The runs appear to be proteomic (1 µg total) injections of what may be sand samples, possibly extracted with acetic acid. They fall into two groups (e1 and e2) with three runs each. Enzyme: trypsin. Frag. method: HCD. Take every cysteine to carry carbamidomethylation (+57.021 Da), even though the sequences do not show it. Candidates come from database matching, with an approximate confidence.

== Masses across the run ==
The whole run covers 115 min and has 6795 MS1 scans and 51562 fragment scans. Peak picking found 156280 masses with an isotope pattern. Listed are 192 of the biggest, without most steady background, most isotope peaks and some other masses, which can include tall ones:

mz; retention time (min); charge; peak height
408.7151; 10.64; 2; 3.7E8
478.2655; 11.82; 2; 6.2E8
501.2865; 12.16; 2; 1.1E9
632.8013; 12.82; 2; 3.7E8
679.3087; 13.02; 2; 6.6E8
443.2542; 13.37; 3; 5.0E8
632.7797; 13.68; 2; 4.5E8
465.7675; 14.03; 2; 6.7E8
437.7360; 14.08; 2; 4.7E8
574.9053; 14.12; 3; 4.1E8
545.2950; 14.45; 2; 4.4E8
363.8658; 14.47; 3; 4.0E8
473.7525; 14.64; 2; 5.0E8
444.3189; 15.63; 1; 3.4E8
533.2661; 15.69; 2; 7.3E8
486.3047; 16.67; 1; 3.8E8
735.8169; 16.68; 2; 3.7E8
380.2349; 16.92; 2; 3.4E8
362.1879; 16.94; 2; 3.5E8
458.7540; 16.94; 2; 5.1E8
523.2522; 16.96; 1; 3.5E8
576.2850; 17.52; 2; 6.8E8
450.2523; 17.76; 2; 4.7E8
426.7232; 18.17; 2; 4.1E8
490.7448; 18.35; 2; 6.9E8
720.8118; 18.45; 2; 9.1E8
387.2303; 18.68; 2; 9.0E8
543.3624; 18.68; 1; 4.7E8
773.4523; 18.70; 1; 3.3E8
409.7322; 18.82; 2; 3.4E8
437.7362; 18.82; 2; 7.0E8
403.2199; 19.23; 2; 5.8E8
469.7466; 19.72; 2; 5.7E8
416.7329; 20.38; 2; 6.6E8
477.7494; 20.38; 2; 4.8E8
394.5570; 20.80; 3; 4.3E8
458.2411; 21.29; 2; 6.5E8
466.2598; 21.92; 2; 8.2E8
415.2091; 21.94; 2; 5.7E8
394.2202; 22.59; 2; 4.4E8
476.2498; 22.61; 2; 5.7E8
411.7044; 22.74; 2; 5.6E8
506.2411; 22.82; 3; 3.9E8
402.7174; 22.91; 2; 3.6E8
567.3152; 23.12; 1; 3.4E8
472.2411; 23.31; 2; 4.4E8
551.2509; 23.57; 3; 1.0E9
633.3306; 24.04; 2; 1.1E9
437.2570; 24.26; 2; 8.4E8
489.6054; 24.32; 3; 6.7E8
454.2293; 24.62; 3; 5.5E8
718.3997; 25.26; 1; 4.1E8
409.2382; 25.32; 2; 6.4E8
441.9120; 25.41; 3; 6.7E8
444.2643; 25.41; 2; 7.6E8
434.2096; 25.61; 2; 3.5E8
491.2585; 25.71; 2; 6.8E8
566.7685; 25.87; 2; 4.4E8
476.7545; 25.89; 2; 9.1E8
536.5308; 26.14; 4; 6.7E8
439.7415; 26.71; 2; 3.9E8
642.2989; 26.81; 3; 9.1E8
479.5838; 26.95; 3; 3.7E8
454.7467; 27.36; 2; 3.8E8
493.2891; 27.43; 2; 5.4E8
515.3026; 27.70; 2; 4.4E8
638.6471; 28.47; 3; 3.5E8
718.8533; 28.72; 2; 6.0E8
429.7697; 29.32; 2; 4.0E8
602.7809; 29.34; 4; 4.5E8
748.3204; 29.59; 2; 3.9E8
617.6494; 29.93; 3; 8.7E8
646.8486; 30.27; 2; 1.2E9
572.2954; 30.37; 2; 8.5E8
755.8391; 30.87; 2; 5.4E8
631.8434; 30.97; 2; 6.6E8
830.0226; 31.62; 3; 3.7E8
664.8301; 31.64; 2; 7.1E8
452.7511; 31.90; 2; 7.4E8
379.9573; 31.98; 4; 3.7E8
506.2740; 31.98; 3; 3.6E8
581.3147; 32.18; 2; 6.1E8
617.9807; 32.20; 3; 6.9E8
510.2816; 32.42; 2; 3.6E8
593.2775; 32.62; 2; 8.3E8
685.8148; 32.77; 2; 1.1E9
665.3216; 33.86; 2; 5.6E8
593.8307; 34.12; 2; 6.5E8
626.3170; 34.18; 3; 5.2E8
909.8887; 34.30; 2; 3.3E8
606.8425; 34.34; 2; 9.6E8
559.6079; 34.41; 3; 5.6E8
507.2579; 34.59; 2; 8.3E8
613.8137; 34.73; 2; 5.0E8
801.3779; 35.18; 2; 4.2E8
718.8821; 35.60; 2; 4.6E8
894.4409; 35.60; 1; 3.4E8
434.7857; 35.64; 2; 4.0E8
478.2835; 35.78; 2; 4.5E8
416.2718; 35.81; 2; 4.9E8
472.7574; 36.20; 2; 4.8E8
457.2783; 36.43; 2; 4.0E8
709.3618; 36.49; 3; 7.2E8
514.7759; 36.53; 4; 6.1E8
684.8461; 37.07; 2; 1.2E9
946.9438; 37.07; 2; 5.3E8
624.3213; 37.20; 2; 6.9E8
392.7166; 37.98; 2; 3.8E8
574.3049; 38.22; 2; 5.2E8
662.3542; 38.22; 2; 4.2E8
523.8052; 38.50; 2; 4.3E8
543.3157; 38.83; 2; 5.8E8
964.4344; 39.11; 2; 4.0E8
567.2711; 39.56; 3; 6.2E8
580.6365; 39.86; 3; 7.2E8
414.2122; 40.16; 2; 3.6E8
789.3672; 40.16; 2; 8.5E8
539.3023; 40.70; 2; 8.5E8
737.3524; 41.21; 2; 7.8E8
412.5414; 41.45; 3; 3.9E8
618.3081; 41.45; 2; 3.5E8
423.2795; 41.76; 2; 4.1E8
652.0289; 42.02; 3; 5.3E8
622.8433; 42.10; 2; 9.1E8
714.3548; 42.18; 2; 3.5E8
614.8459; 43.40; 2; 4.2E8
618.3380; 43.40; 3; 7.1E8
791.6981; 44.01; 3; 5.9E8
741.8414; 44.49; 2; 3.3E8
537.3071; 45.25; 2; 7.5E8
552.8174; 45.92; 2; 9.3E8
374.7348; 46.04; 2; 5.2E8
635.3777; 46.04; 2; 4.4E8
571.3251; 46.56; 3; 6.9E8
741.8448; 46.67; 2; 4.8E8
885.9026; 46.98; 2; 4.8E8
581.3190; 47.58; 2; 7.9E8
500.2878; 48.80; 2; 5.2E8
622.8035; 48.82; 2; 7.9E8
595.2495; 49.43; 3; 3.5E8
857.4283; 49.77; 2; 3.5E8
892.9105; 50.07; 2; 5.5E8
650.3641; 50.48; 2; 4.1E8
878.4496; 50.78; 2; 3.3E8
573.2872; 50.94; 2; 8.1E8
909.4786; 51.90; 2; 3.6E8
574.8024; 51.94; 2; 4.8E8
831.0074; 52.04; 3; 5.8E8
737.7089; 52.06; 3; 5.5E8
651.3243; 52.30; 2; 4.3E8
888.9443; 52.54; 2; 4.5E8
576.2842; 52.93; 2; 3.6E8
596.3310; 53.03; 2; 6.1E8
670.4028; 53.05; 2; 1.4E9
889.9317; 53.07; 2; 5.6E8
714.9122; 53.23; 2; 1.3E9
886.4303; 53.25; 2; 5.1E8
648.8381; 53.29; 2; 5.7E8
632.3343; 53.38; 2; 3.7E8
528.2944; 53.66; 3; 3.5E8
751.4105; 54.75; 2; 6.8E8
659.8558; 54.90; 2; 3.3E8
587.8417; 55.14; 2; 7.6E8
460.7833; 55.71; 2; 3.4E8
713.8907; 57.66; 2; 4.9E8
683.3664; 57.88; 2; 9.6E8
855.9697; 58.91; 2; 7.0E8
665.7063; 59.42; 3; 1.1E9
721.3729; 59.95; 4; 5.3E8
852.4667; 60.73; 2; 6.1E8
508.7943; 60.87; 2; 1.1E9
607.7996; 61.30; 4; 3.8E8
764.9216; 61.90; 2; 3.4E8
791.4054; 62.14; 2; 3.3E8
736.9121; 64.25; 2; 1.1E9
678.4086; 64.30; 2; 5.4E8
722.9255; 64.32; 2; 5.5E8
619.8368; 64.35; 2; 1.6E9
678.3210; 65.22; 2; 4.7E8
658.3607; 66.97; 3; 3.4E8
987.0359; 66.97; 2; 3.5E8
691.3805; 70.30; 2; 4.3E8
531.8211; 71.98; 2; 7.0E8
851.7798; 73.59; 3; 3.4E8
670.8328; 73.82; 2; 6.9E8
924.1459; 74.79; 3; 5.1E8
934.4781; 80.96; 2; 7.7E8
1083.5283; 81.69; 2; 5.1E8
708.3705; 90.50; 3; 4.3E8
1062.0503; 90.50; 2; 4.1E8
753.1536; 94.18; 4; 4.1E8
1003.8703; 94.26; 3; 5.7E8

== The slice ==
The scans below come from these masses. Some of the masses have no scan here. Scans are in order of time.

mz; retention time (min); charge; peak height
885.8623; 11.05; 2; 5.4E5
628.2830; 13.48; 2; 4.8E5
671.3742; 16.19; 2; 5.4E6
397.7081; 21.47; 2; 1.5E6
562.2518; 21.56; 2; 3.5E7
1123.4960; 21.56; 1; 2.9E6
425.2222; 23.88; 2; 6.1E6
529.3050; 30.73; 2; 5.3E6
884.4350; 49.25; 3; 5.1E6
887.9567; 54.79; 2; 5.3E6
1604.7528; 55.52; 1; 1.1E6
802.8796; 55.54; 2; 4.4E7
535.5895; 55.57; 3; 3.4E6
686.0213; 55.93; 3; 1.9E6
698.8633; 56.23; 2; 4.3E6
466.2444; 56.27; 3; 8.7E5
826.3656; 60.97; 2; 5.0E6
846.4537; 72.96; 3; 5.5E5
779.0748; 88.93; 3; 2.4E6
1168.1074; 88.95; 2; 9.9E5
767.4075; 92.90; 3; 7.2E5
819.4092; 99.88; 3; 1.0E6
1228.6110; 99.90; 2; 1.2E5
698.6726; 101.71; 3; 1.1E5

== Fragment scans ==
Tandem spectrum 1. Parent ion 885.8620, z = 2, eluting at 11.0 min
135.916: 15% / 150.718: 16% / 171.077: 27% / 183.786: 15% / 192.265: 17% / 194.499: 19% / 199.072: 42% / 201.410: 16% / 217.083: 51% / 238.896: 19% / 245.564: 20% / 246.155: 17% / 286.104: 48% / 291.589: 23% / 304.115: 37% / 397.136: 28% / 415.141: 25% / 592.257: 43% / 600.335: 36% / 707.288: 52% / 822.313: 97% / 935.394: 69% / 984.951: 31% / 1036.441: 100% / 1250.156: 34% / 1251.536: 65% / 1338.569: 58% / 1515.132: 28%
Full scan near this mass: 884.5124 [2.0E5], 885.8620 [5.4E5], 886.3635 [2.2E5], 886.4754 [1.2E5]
Fragment ions: 592.257 = y5, 707.288 = y6, 822.313 = y7, 935.394 = y8, 1036.441 = y9, 1251.536 = y11, 1338.569 = y12, 217.083 = b2, 304.115 = b3, 199.072 = b2-H2O, 286.104 = b3-H2O, 415.141 = b4-H2O
Best candidate: ESSESSQTIDDNDSEK
Reliability: almost certain
Could also be: nothing close

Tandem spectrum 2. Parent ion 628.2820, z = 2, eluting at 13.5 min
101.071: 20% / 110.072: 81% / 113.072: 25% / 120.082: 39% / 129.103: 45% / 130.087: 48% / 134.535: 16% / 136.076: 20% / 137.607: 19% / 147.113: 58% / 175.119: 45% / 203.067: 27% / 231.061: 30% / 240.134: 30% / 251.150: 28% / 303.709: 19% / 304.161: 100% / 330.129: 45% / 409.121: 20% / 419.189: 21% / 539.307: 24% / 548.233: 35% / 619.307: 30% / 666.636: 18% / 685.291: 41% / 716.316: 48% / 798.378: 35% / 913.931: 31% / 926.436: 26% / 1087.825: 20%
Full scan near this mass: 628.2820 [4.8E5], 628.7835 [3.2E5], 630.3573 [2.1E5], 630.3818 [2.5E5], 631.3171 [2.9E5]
Fragment ions: 175.119 = y1, 304.161 = y2, 419.189 = y3, 548.233 = y4, 685.291 = y5, 798.378 = y6, 926.436 = y7, 231.061 = b2, 330.129 = b3, 203.067 = a2, 251.150 = internal-LH, 101.071 = imm Q, 110.072 = imm H
Best candidate: DDVQLHEDER
Reliability: almost certain
Could also be: nothing close

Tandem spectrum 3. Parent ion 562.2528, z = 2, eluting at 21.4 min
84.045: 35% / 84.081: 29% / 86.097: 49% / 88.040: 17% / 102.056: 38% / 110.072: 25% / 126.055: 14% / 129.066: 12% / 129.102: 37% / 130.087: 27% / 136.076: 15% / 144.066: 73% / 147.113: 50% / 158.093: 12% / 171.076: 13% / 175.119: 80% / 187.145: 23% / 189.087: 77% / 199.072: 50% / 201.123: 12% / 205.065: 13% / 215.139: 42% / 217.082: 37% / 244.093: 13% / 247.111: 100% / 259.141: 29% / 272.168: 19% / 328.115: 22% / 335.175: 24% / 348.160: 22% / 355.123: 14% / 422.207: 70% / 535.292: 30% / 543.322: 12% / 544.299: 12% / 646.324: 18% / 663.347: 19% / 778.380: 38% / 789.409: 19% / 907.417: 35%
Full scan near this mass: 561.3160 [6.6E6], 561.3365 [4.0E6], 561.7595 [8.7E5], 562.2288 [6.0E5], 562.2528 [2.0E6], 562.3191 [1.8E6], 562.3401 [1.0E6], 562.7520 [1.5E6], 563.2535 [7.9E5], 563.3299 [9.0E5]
Fragment ions: 147.113 = y1, 335.175 = y3, 422.207 = y4, 535.292 = y5, 663.347 = y6, 778.380 = y7, 907.417 = y8, 217.082 = b2, 129.102 = y1-H2O, 130.087 = y1-NH3, 259.141 = y5-H2O^2+, 646.324 = y6-NH3, 199.072 = b2-H2O, 328.115 = b3-H2O, 88.040 = a1, 189.087 = a2, 201.123 = internal-IS, 244.093 = internal-DQ, 84.045 = imm E-H2O, 84.081 = imm K-NH3, 86.097 = imm L/I, 102.056 = imm E
Best candidate: DTEDQISGMK
Reliability: almost certain
Could also be: nothing close

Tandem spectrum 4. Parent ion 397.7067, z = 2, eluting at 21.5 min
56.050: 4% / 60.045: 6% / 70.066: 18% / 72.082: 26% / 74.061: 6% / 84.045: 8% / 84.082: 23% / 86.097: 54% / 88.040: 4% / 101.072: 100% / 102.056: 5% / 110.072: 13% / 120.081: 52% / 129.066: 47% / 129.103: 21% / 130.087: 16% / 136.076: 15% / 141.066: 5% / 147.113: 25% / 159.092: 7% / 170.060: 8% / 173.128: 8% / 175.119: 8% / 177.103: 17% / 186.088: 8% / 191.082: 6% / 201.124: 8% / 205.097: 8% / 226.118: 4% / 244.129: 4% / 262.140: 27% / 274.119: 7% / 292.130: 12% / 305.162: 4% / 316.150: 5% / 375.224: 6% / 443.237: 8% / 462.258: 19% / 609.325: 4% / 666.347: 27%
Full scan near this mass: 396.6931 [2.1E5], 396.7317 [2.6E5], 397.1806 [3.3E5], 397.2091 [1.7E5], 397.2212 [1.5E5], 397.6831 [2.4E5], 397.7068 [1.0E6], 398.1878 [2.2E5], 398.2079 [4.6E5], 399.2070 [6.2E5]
Fragment ions: 147.113 = y1, 262.140 = y2, 375.224 = y3, 462.258 = y4, 609.325 = y5, 666.347 = y6, 129.066 = b2, 186.088 = b3, 129.103 = y1-H2O, 130.087 = y1-NH3, 244.129 = y2-H2O, 101.072 = a2, 173.128 = internal-SI-CO, 177.103 = internal-GF-CO, 201.124 = internal-SI, 205.097 = internal-GF, 274.119 = internal-GFS-H2O, 292.130 = internal-GFS, 316.150 = internal-SID, 60.045 = imm S, 84.082 = imm K-NH3, 86.097 = imm L/I, 88.040 = imm D, 120.081 = imm F
Best candidate: GAGFSIDK
Reliability: almost certain
Could also be: nothing close

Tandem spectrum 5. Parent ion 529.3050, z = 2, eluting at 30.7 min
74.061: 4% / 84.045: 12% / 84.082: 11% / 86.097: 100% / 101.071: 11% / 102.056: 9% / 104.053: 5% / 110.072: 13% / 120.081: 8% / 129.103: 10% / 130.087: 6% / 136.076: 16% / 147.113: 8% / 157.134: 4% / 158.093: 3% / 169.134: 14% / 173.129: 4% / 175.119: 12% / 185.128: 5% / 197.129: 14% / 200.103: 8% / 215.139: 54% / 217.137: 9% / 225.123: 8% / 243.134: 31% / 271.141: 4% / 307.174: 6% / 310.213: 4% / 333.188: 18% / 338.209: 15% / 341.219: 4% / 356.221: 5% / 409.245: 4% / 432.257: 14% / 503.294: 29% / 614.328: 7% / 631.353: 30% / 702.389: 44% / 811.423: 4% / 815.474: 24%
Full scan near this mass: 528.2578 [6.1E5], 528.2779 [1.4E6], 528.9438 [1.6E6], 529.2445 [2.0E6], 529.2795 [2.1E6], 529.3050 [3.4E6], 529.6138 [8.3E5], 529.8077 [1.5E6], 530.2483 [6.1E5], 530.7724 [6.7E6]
Fragment ions: 175.119 = y1, 333.188 = y3, 432.257 = y4, 503.294 = y5, 631.353 = y6, 702.389 = y7, 815.474 = y8, 243.134 = b2, 356.221 = b3, 158.093 = y1-NH3, 614.328 = y6-NH3, 307.174 = y6-H2O^2+, 225.123 = b2-H2O, 338.209 = b3-H2O, 409.245 = b4-H2O, 102.056 = a1, 215.139 = a2, 157.134 = internal-LA-CO, 185.128 = internal-LA, 200.103 = internal-AQ, 271.141 = internal-AQA, 74.061 = imm T, 84.045 = imm E-H2O, 86.097 = imm L/I, 101.071 = imm Q
Best candidate: ELLAQAVGTR
Reliability: almost certain
Could also be: nothing close

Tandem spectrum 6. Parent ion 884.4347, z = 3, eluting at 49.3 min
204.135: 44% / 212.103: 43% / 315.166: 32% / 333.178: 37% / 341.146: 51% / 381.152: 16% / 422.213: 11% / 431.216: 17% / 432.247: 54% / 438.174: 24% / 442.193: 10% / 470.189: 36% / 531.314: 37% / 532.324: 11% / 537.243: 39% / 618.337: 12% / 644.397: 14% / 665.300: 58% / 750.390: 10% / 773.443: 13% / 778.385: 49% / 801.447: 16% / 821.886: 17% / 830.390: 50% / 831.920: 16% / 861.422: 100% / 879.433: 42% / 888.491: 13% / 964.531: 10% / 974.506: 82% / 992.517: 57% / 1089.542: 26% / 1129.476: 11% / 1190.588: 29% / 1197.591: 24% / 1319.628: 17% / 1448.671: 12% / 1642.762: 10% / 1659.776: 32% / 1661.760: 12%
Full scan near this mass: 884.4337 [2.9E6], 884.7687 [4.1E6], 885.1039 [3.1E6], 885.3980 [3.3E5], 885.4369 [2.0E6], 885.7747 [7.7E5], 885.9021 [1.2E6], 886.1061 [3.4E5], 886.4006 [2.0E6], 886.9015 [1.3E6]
Fragment ions: 204.135 = y2, 333.178 = y3, 432.247 = y4, 531.314 = y5, 644.397 = y6, 773.443 = y7, 1089.542 = y10, 1190.588 = y11, 1319.628 = y12, 1448.671 = y13, 1659.776 = y15, 830.390 = y15^2+, 381.152 = b3, 438.174 = b4, 537.243 = b5, 665.300 = b6, 778.385 = b7, 879.433 = b8, 992.517 = b9, 315.166 = y3-H2O, 1642.762 = y15-NH3, 861.422 = b8-H2O, 431.216 = b8-H2O^2+, 974.506 = b9-H2O, 750.390 = a7, 212.103 = internal-PN, 341.146 = internal-PNE, 422.213 = internal-QHGV, 470.189 = internal-PNEE
Best candidate: DQHGVQITIPNEETNSDEIVVEGK
Reliability: almost certain
Could also be: nothing close

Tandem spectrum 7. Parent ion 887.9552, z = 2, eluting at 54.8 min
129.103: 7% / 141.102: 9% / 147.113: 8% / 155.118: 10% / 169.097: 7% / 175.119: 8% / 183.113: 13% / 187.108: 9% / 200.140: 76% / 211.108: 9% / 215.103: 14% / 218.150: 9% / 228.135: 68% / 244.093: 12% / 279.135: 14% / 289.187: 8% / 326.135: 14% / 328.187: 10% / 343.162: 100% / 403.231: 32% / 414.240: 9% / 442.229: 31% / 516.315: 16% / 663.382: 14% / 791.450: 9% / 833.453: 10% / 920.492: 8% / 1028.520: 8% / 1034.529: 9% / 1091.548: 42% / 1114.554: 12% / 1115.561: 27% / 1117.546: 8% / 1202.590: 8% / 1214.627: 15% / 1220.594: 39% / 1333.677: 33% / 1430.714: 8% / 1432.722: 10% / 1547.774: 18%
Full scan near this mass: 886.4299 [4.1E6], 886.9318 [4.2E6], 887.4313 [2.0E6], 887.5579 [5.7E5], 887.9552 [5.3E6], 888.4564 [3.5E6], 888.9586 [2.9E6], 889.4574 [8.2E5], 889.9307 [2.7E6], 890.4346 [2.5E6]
Fragment ions: 147.113 = y1, 1333.677 = y12, 1432.722 = y13, 1547.774 = y14, 228.135 = b2, 343.162 = b3, 442.229 = b4, 129.103 = y1-H2O, 211.108 = b2-NH3, 326.135 = b3-NH3, 200.140 = a2, 187.108 = internal-DV-CO, 215.103 = internal-DV, 328.187 = internal-IDV
Best candidate: NIDVMKEAEEAAVEVK
Reliability: more likely than not
Could also be: nothing close

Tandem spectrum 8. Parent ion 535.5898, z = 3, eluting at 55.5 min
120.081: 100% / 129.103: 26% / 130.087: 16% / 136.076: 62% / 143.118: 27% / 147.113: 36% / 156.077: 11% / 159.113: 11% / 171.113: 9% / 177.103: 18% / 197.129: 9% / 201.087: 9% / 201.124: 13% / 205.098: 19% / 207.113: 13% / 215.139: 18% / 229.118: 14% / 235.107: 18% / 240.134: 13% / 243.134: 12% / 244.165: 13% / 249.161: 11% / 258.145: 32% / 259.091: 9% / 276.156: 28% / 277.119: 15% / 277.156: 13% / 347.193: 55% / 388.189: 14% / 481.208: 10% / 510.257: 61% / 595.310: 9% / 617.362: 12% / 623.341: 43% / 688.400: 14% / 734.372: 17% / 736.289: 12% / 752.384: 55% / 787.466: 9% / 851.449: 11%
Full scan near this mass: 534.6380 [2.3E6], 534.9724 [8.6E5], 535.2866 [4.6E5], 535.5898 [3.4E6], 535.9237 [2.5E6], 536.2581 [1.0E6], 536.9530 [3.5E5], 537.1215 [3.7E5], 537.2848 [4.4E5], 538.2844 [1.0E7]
Fragment ions: 147.113 = y1, 276.156 = y2, 347.193 = y3, 510.257 = y4, 623.341 = y5, 752.384 = y6, 851.449 = y7, 205.098 = b2, 481.208 = b4, 129.103 = y1-H2O, 130.087 = y1-NH3, 258.145 = y2-H2O, 734.372 = y6-H2O, 736.289 = b7-H2O, 177.103 = a2, 201.087 = internal-AE, 201.124 = internal-VE-CO, 207.113 = internal-YA-CO, 215.139 = internal-EL-CO, 229.118 = internal-VE, 235.107 = internal-YA, 243.134 = internal-EL, 249.161 = internal-LY-CO, 259.091 = internal-EE, 277.119 = internal-FE, 277.156 = internal-LY, 120.081 = imm F, 136.076 = imm Y
Best candidate: FGFEEGSVELYAEK
Reliability: almost certain
Could also be: nothing close

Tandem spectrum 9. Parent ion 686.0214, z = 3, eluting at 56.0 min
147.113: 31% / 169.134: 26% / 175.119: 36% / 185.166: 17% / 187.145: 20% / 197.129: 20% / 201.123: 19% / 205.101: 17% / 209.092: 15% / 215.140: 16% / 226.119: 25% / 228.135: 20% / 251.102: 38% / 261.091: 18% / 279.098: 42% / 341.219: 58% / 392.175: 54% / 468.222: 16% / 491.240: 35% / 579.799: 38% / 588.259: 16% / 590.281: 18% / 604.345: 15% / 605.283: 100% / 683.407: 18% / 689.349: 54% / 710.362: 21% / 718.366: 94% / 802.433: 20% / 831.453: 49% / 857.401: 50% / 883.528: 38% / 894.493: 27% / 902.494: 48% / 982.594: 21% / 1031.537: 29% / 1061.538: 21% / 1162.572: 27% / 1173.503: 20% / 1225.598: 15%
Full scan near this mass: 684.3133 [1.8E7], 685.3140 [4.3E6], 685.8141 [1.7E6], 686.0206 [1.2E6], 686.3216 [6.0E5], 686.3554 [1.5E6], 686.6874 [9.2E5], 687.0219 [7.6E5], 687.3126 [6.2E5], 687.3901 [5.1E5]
Fragment ions: 175.119 = y1, 392.175 = y3, 491.240 = y4, 605.283 = y5, 718.366 = y6, 831.453 = y7, 902.494 = y8, 1031.537 = y9, 1162.572 = y10, 710.362 = b7, 894.493 = b9, 1225.598 = b12, 588.259 = y5-NH3, 226.119 = b2-NH3, 228.135 = internal-NL, 261.091 = internal-ME, 341.219 = internal-LLN, 468.222 = internal-PAGQN
Best candidate: NKPAGQNLAMEALLNVGCR
Reliability: almost certain
Could also be: nothing close

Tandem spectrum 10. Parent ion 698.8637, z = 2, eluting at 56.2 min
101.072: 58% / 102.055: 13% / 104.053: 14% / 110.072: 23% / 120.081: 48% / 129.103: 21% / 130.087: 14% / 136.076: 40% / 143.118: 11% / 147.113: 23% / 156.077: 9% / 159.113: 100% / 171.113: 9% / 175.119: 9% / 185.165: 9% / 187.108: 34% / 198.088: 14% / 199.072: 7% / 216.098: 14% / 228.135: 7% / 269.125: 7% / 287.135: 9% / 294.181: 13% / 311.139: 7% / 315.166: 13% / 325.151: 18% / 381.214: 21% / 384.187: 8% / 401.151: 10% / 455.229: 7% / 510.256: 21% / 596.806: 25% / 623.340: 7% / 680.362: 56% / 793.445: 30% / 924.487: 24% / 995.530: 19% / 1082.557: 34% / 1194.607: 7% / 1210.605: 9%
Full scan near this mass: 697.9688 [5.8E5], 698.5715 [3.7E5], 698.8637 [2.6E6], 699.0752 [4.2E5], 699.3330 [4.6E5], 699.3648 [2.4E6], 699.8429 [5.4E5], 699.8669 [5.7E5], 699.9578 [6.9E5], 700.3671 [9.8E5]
Fragment ions: 147.113 = y1, 294.181 = y2, 381.214 = y3, 510.256 = y4, 623.340 = y5, 680.362 = y6, 793.445 = y7, 924.487 = y8, 995.530 = y9, 1082.557 = y10, 1210.605 = y11, 187.108 = b2, 315.166 = b3, 129.103 = y1-H2O, 130.087 = y1-NH3, 596.806 = y11-H2O^2+, 384.187 = b4-H2O, 455.229 = b5-H2O, 159.113 = a2, 143.118 = internal-LG-CO, 171.113 = internal-LG, 198.088 = internal-QS-H2O, 216.098 = internal-QS, 228.135 = internal-VQ, 269.125 = internal-QSA-H2O, 287.135 = internal-QSA, 101.072 = imm Q, 102.055 = imm E, 104.053 = imm M, 120.081 = imm F
Best candidate: SVQSAMLGIESFK
Reliability: almost certain
Could also be: nothing close

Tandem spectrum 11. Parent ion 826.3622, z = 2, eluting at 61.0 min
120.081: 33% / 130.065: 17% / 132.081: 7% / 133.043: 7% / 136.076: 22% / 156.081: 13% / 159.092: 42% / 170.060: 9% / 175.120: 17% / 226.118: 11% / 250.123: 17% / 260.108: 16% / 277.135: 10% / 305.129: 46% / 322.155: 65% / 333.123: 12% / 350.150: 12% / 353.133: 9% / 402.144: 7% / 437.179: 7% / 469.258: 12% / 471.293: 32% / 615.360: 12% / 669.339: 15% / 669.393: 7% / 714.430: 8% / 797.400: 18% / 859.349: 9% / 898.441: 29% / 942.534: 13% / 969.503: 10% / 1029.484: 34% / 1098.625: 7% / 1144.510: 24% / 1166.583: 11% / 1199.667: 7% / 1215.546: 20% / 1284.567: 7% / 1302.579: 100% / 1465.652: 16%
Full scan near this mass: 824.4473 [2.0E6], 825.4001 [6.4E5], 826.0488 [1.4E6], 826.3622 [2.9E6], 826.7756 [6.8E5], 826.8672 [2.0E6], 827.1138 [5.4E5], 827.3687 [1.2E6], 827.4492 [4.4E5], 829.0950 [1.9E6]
Fragment ions: 175.120 = y1, 469.258 = y3, 669.339 = y5, 797.400 = y6, 898.441 = y7, 1029.484 = y8, 1144.510 = y9, 1215.546 = y10, 1302.579 = y11, 1465.652 = y12, 350.150 = b2, 437.179 = b3, 1284.567 = y11-H2O, 322.155 = a2, 120.081 = imm F, 136.076 = imm Y, 159.092 = imm W
Best candidate: WYSADMTQAEFFR
Reliability: highly likely
Could also be: nothing close

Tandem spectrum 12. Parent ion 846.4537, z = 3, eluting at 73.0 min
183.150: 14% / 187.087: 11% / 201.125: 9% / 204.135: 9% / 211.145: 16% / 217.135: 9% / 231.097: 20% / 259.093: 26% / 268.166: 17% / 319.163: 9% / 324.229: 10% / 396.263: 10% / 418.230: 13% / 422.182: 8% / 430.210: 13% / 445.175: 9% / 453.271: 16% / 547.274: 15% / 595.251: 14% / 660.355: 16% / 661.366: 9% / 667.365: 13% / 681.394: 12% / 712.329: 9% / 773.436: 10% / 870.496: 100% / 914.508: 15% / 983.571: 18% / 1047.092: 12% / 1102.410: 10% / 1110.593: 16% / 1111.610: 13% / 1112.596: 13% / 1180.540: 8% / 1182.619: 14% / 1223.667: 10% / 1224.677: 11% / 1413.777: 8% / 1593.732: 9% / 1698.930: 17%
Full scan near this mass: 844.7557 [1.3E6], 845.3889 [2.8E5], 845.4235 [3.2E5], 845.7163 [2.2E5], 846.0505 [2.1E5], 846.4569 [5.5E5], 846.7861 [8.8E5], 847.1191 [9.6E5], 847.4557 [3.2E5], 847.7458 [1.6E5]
Fragment ions: 204.135 = y2, 319.163 = y3, 418.230 = y4, 547.274 = y5, 660.355 = y6, 773.436 = y7, 870.496 = y8, 983.571 = y9, 1047.092 = y20^2+, 259.093 = b2, 445.175 = b3, 712.329 = b6, 595.251 = b5-H2O, 231.097 = a2, 183.150 = internal-LP-CO, 211.145 = internal-LP, 268.166 = internal-PAV, 324.229 = internal-LPL, 396.263 = internal-PAVK, 430.210 = internal-PFGQ, 453.271 = internal-PLLE, 667.365 = internal-PLLEVD
Best candidate: EEWPAVKPSTPFGQLPLLEVDGK
Reliability: almost certain
Could also be: nothing close

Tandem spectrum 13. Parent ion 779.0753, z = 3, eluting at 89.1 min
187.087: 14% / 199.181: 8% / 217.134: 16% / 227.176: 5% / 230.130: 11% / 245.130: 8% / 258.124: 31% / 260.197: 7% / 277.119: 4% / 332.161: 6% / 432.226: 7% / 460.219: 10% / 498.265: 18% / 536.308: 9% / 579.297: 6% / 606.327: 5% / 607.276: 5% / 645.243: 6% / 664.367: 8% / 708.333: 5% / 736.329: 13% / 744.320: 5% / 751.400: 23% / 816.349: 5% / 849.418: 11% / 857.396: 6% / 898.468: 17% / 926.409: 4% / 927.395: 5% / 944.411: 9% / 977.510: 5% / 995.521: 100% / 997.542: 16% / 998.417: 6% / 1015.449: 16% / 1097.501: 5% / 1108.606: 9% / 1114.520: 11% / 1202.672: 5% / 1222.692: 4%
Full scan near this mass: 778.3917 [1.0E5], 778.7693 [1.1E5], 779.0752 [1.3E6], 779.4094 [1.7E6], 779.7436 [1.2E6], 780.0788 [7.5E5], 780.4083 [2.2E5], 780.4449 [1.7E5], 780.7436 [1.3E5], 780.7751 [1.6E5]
Fragment ions: 260.197 = y2, 536.308 = y4, 664.367 = y6, 751.400 = y7, 898.468 = y8, 995.521 = y9, 498.265 = y9^2+, 1108.606 = y10, 258.124 = b2, 816.349 = b7, 944.411 = b9, 1015.449 = b10, 1114.520 = b11, 977.510 = y9-H2O, 926.409 = b9-H2O, 998.417 = b10-NH3, 1097.501 = b11-NH3, 230.130 = a2, 199.181 = internal-LI-CO, 217.134 = internal-PF-CO, 227.176 = internal-LI, 245.130 = internal-PF, 277.119 = internal-FE, 332.161 = internal-PFS, 460.219 = internal-PFSGA
Best candidate: AWIDTNDAGAVLIPFSGAFELK
Reliability: almost certain
Could also be: nothing close

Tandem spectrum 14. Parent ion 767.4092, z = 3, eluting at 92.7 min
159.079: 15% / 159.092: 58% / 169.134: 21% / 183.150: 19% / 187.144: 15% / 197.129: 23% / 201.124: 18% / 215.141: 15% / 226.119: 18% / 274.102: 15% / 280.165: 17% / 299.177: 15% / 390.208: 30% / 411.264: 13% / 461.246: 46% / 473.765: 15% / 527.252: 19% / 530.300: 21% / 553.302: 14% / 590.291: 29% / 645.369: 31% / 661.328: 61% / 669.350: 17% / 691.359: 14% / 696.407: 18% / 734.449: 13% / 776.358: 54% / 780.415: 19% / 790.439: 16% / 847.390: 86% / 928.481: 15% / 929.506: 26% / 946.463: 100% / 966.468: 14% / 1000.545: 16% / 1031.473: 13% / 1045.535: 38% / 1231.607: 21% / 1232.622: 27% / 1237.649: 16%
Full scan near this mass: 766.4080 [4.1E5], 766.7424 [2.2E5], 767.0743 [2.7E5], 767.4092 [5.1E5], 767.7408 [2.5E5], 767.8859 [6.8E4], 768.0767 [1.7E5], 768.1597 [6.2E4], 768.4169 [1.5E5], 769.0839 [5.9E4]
Fragment ions: 390.208 = y4, 461.246 = y5, 590.291 = y6, 661.328 = y7, 776.358 = y8, 847.390 = y9, 946.463 = y10, 1045.535 = y11, 1231.607 = y12, 159.079 = b2, 527.252 = b6-H2O, 169.134 = internal-PV-CO, 187.144 = internal-TL-CO, 197.129 = internal-PV, 201.124 = internal-SI, 215.141 = internal-TL, 274.102 = internal-SAD, 411.264 = internal-SILP, 696.407 = internal-PVTLWV, 159.092 = imm W
Best candidate: ASADSILPVTLWVVADAEAASGR isolated at M+1
Reliability: highly likely
Could also be: nothing close

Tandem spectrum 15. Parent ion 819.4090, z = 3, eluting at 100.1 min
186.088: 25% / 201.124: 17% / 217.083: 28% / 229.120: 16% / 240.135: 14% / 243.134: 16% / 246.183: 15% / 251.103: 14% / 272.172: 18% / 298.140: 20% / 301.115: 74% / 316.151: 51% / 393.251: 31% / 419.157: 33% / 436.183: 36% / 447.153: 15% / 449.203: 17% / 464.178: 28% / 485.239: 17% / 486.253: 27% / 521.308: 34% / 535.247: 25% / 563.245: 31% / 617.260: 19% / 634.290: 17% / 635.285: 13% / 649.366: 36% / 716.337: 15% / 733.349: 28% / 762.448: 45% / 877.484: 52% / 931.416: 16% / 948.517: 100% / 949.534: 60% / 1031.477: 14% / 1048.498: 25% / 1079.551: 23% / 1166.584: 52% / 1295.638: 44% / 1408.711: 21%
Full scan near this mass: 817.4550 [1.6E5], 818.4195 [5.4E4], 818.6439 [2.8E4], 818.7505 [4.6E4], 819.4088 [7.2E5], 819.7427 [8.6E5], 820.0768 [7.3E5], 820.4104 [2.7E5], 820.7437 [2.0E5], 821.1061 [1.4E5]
Fragment ions: 246.183 = y2, 393.251 = y3, 521.308 = y4, 649.366 = y5, 762.448 = y6, 877.484 = y7, 948.517 = y8, 1079.551 = y9, 1166.584 = y10, 1295.638 = y11, 1408.711 = y12, 186.088 = b2, 301.115 = b3, 464.178 = b4, 563.245 = b5, 634.290 = b6, 733.349 = b7, 1048.498 = b10, 447.153 = b4-NH3, 617.260 = b6-NH3, 716.337 = b7-NH3, 931.416 = b9-H2O, 1031.477 = b10-NH3, 436.183 = a4, 201.124 = internal-EV-CO, 217.083 = internal-SE, 229.120 = internal-EV, 243.134 = internal-IE, 298.140 = internal-VSE-H2O, 316.151 = internal-VSE, 419.157 = internal-ESMA, 449.203 = internal-DYVA, 485.239 = internal-DLQQ
Best candidate: ANDYVAVSEVIESMADLQQFVK
Reliability: almost certain
Could also be: nothing close

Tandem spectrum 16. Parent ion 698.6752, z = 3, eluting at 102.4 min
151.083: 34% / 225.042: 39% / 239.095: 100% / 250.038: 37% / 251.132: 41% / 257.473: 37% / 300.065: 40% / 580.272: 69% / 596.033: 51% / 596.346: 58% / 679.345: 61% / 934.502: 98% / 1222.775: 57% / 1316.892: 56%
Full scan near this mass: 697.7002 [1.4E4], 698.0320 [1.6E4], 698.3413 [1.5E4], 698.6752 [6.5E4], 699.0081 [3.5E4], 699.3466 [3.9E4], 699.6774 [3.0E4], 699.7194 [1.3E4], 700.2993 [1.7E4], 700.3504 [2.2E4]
Fragment ions: -
Best candidate: none found

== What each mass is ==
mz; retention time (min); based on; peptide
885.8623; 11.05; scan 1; ESSESSQTIDDNDSEK
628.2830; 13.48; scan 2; DDVQLHEDER
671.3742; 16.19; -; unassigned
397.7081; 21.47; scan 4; GAGFSIDK
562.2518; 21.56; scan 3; DTEDQISGMK
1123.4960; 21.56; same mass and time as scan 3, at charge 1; DTEDQISGMK
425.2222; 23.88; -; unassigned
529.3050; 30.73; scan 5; ELLAQAVGTR
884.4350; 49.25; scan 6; DQHGVQITIPNEETNSDEIVVEGK
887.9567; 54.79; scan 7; NIDVMKEAEEAAVEVK (uncertain)
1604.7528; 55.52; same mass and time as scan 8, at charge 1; FGFEEGSVELYAEK
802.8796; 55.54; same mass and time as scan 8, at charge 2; FGFEEGSVELYAEK
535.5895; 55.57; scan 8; FGFEEGSVELYAEK
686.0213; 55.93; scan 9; NKPAGQNLAMEALLNVGCR
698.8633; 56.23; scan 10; SVQSAMLGIESFK
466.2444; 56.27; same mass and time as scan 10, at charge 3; SVQSAMLGIESFK
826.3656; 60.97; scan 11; WYSADMTQAEFFR
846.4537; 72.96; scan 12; EEWPAVKPSTPFGQLPLLEVDGK
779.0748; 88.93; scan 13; AWIDTNDAGAVLIPFSGAFELK
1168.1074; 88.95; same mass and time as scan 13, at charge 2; AWIDTNDAGAVLIPFSGAFELK
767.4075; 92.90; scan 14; ASADSILPVTLWVVADAEAASGR isolated at M+1
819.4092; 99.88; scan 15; ANDYVAVSEVIESMADLQQFVK
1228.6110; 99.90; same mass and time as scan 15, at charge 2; ANDYVAVSEVIESMADLQQFVK
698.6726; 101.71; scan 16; unassigned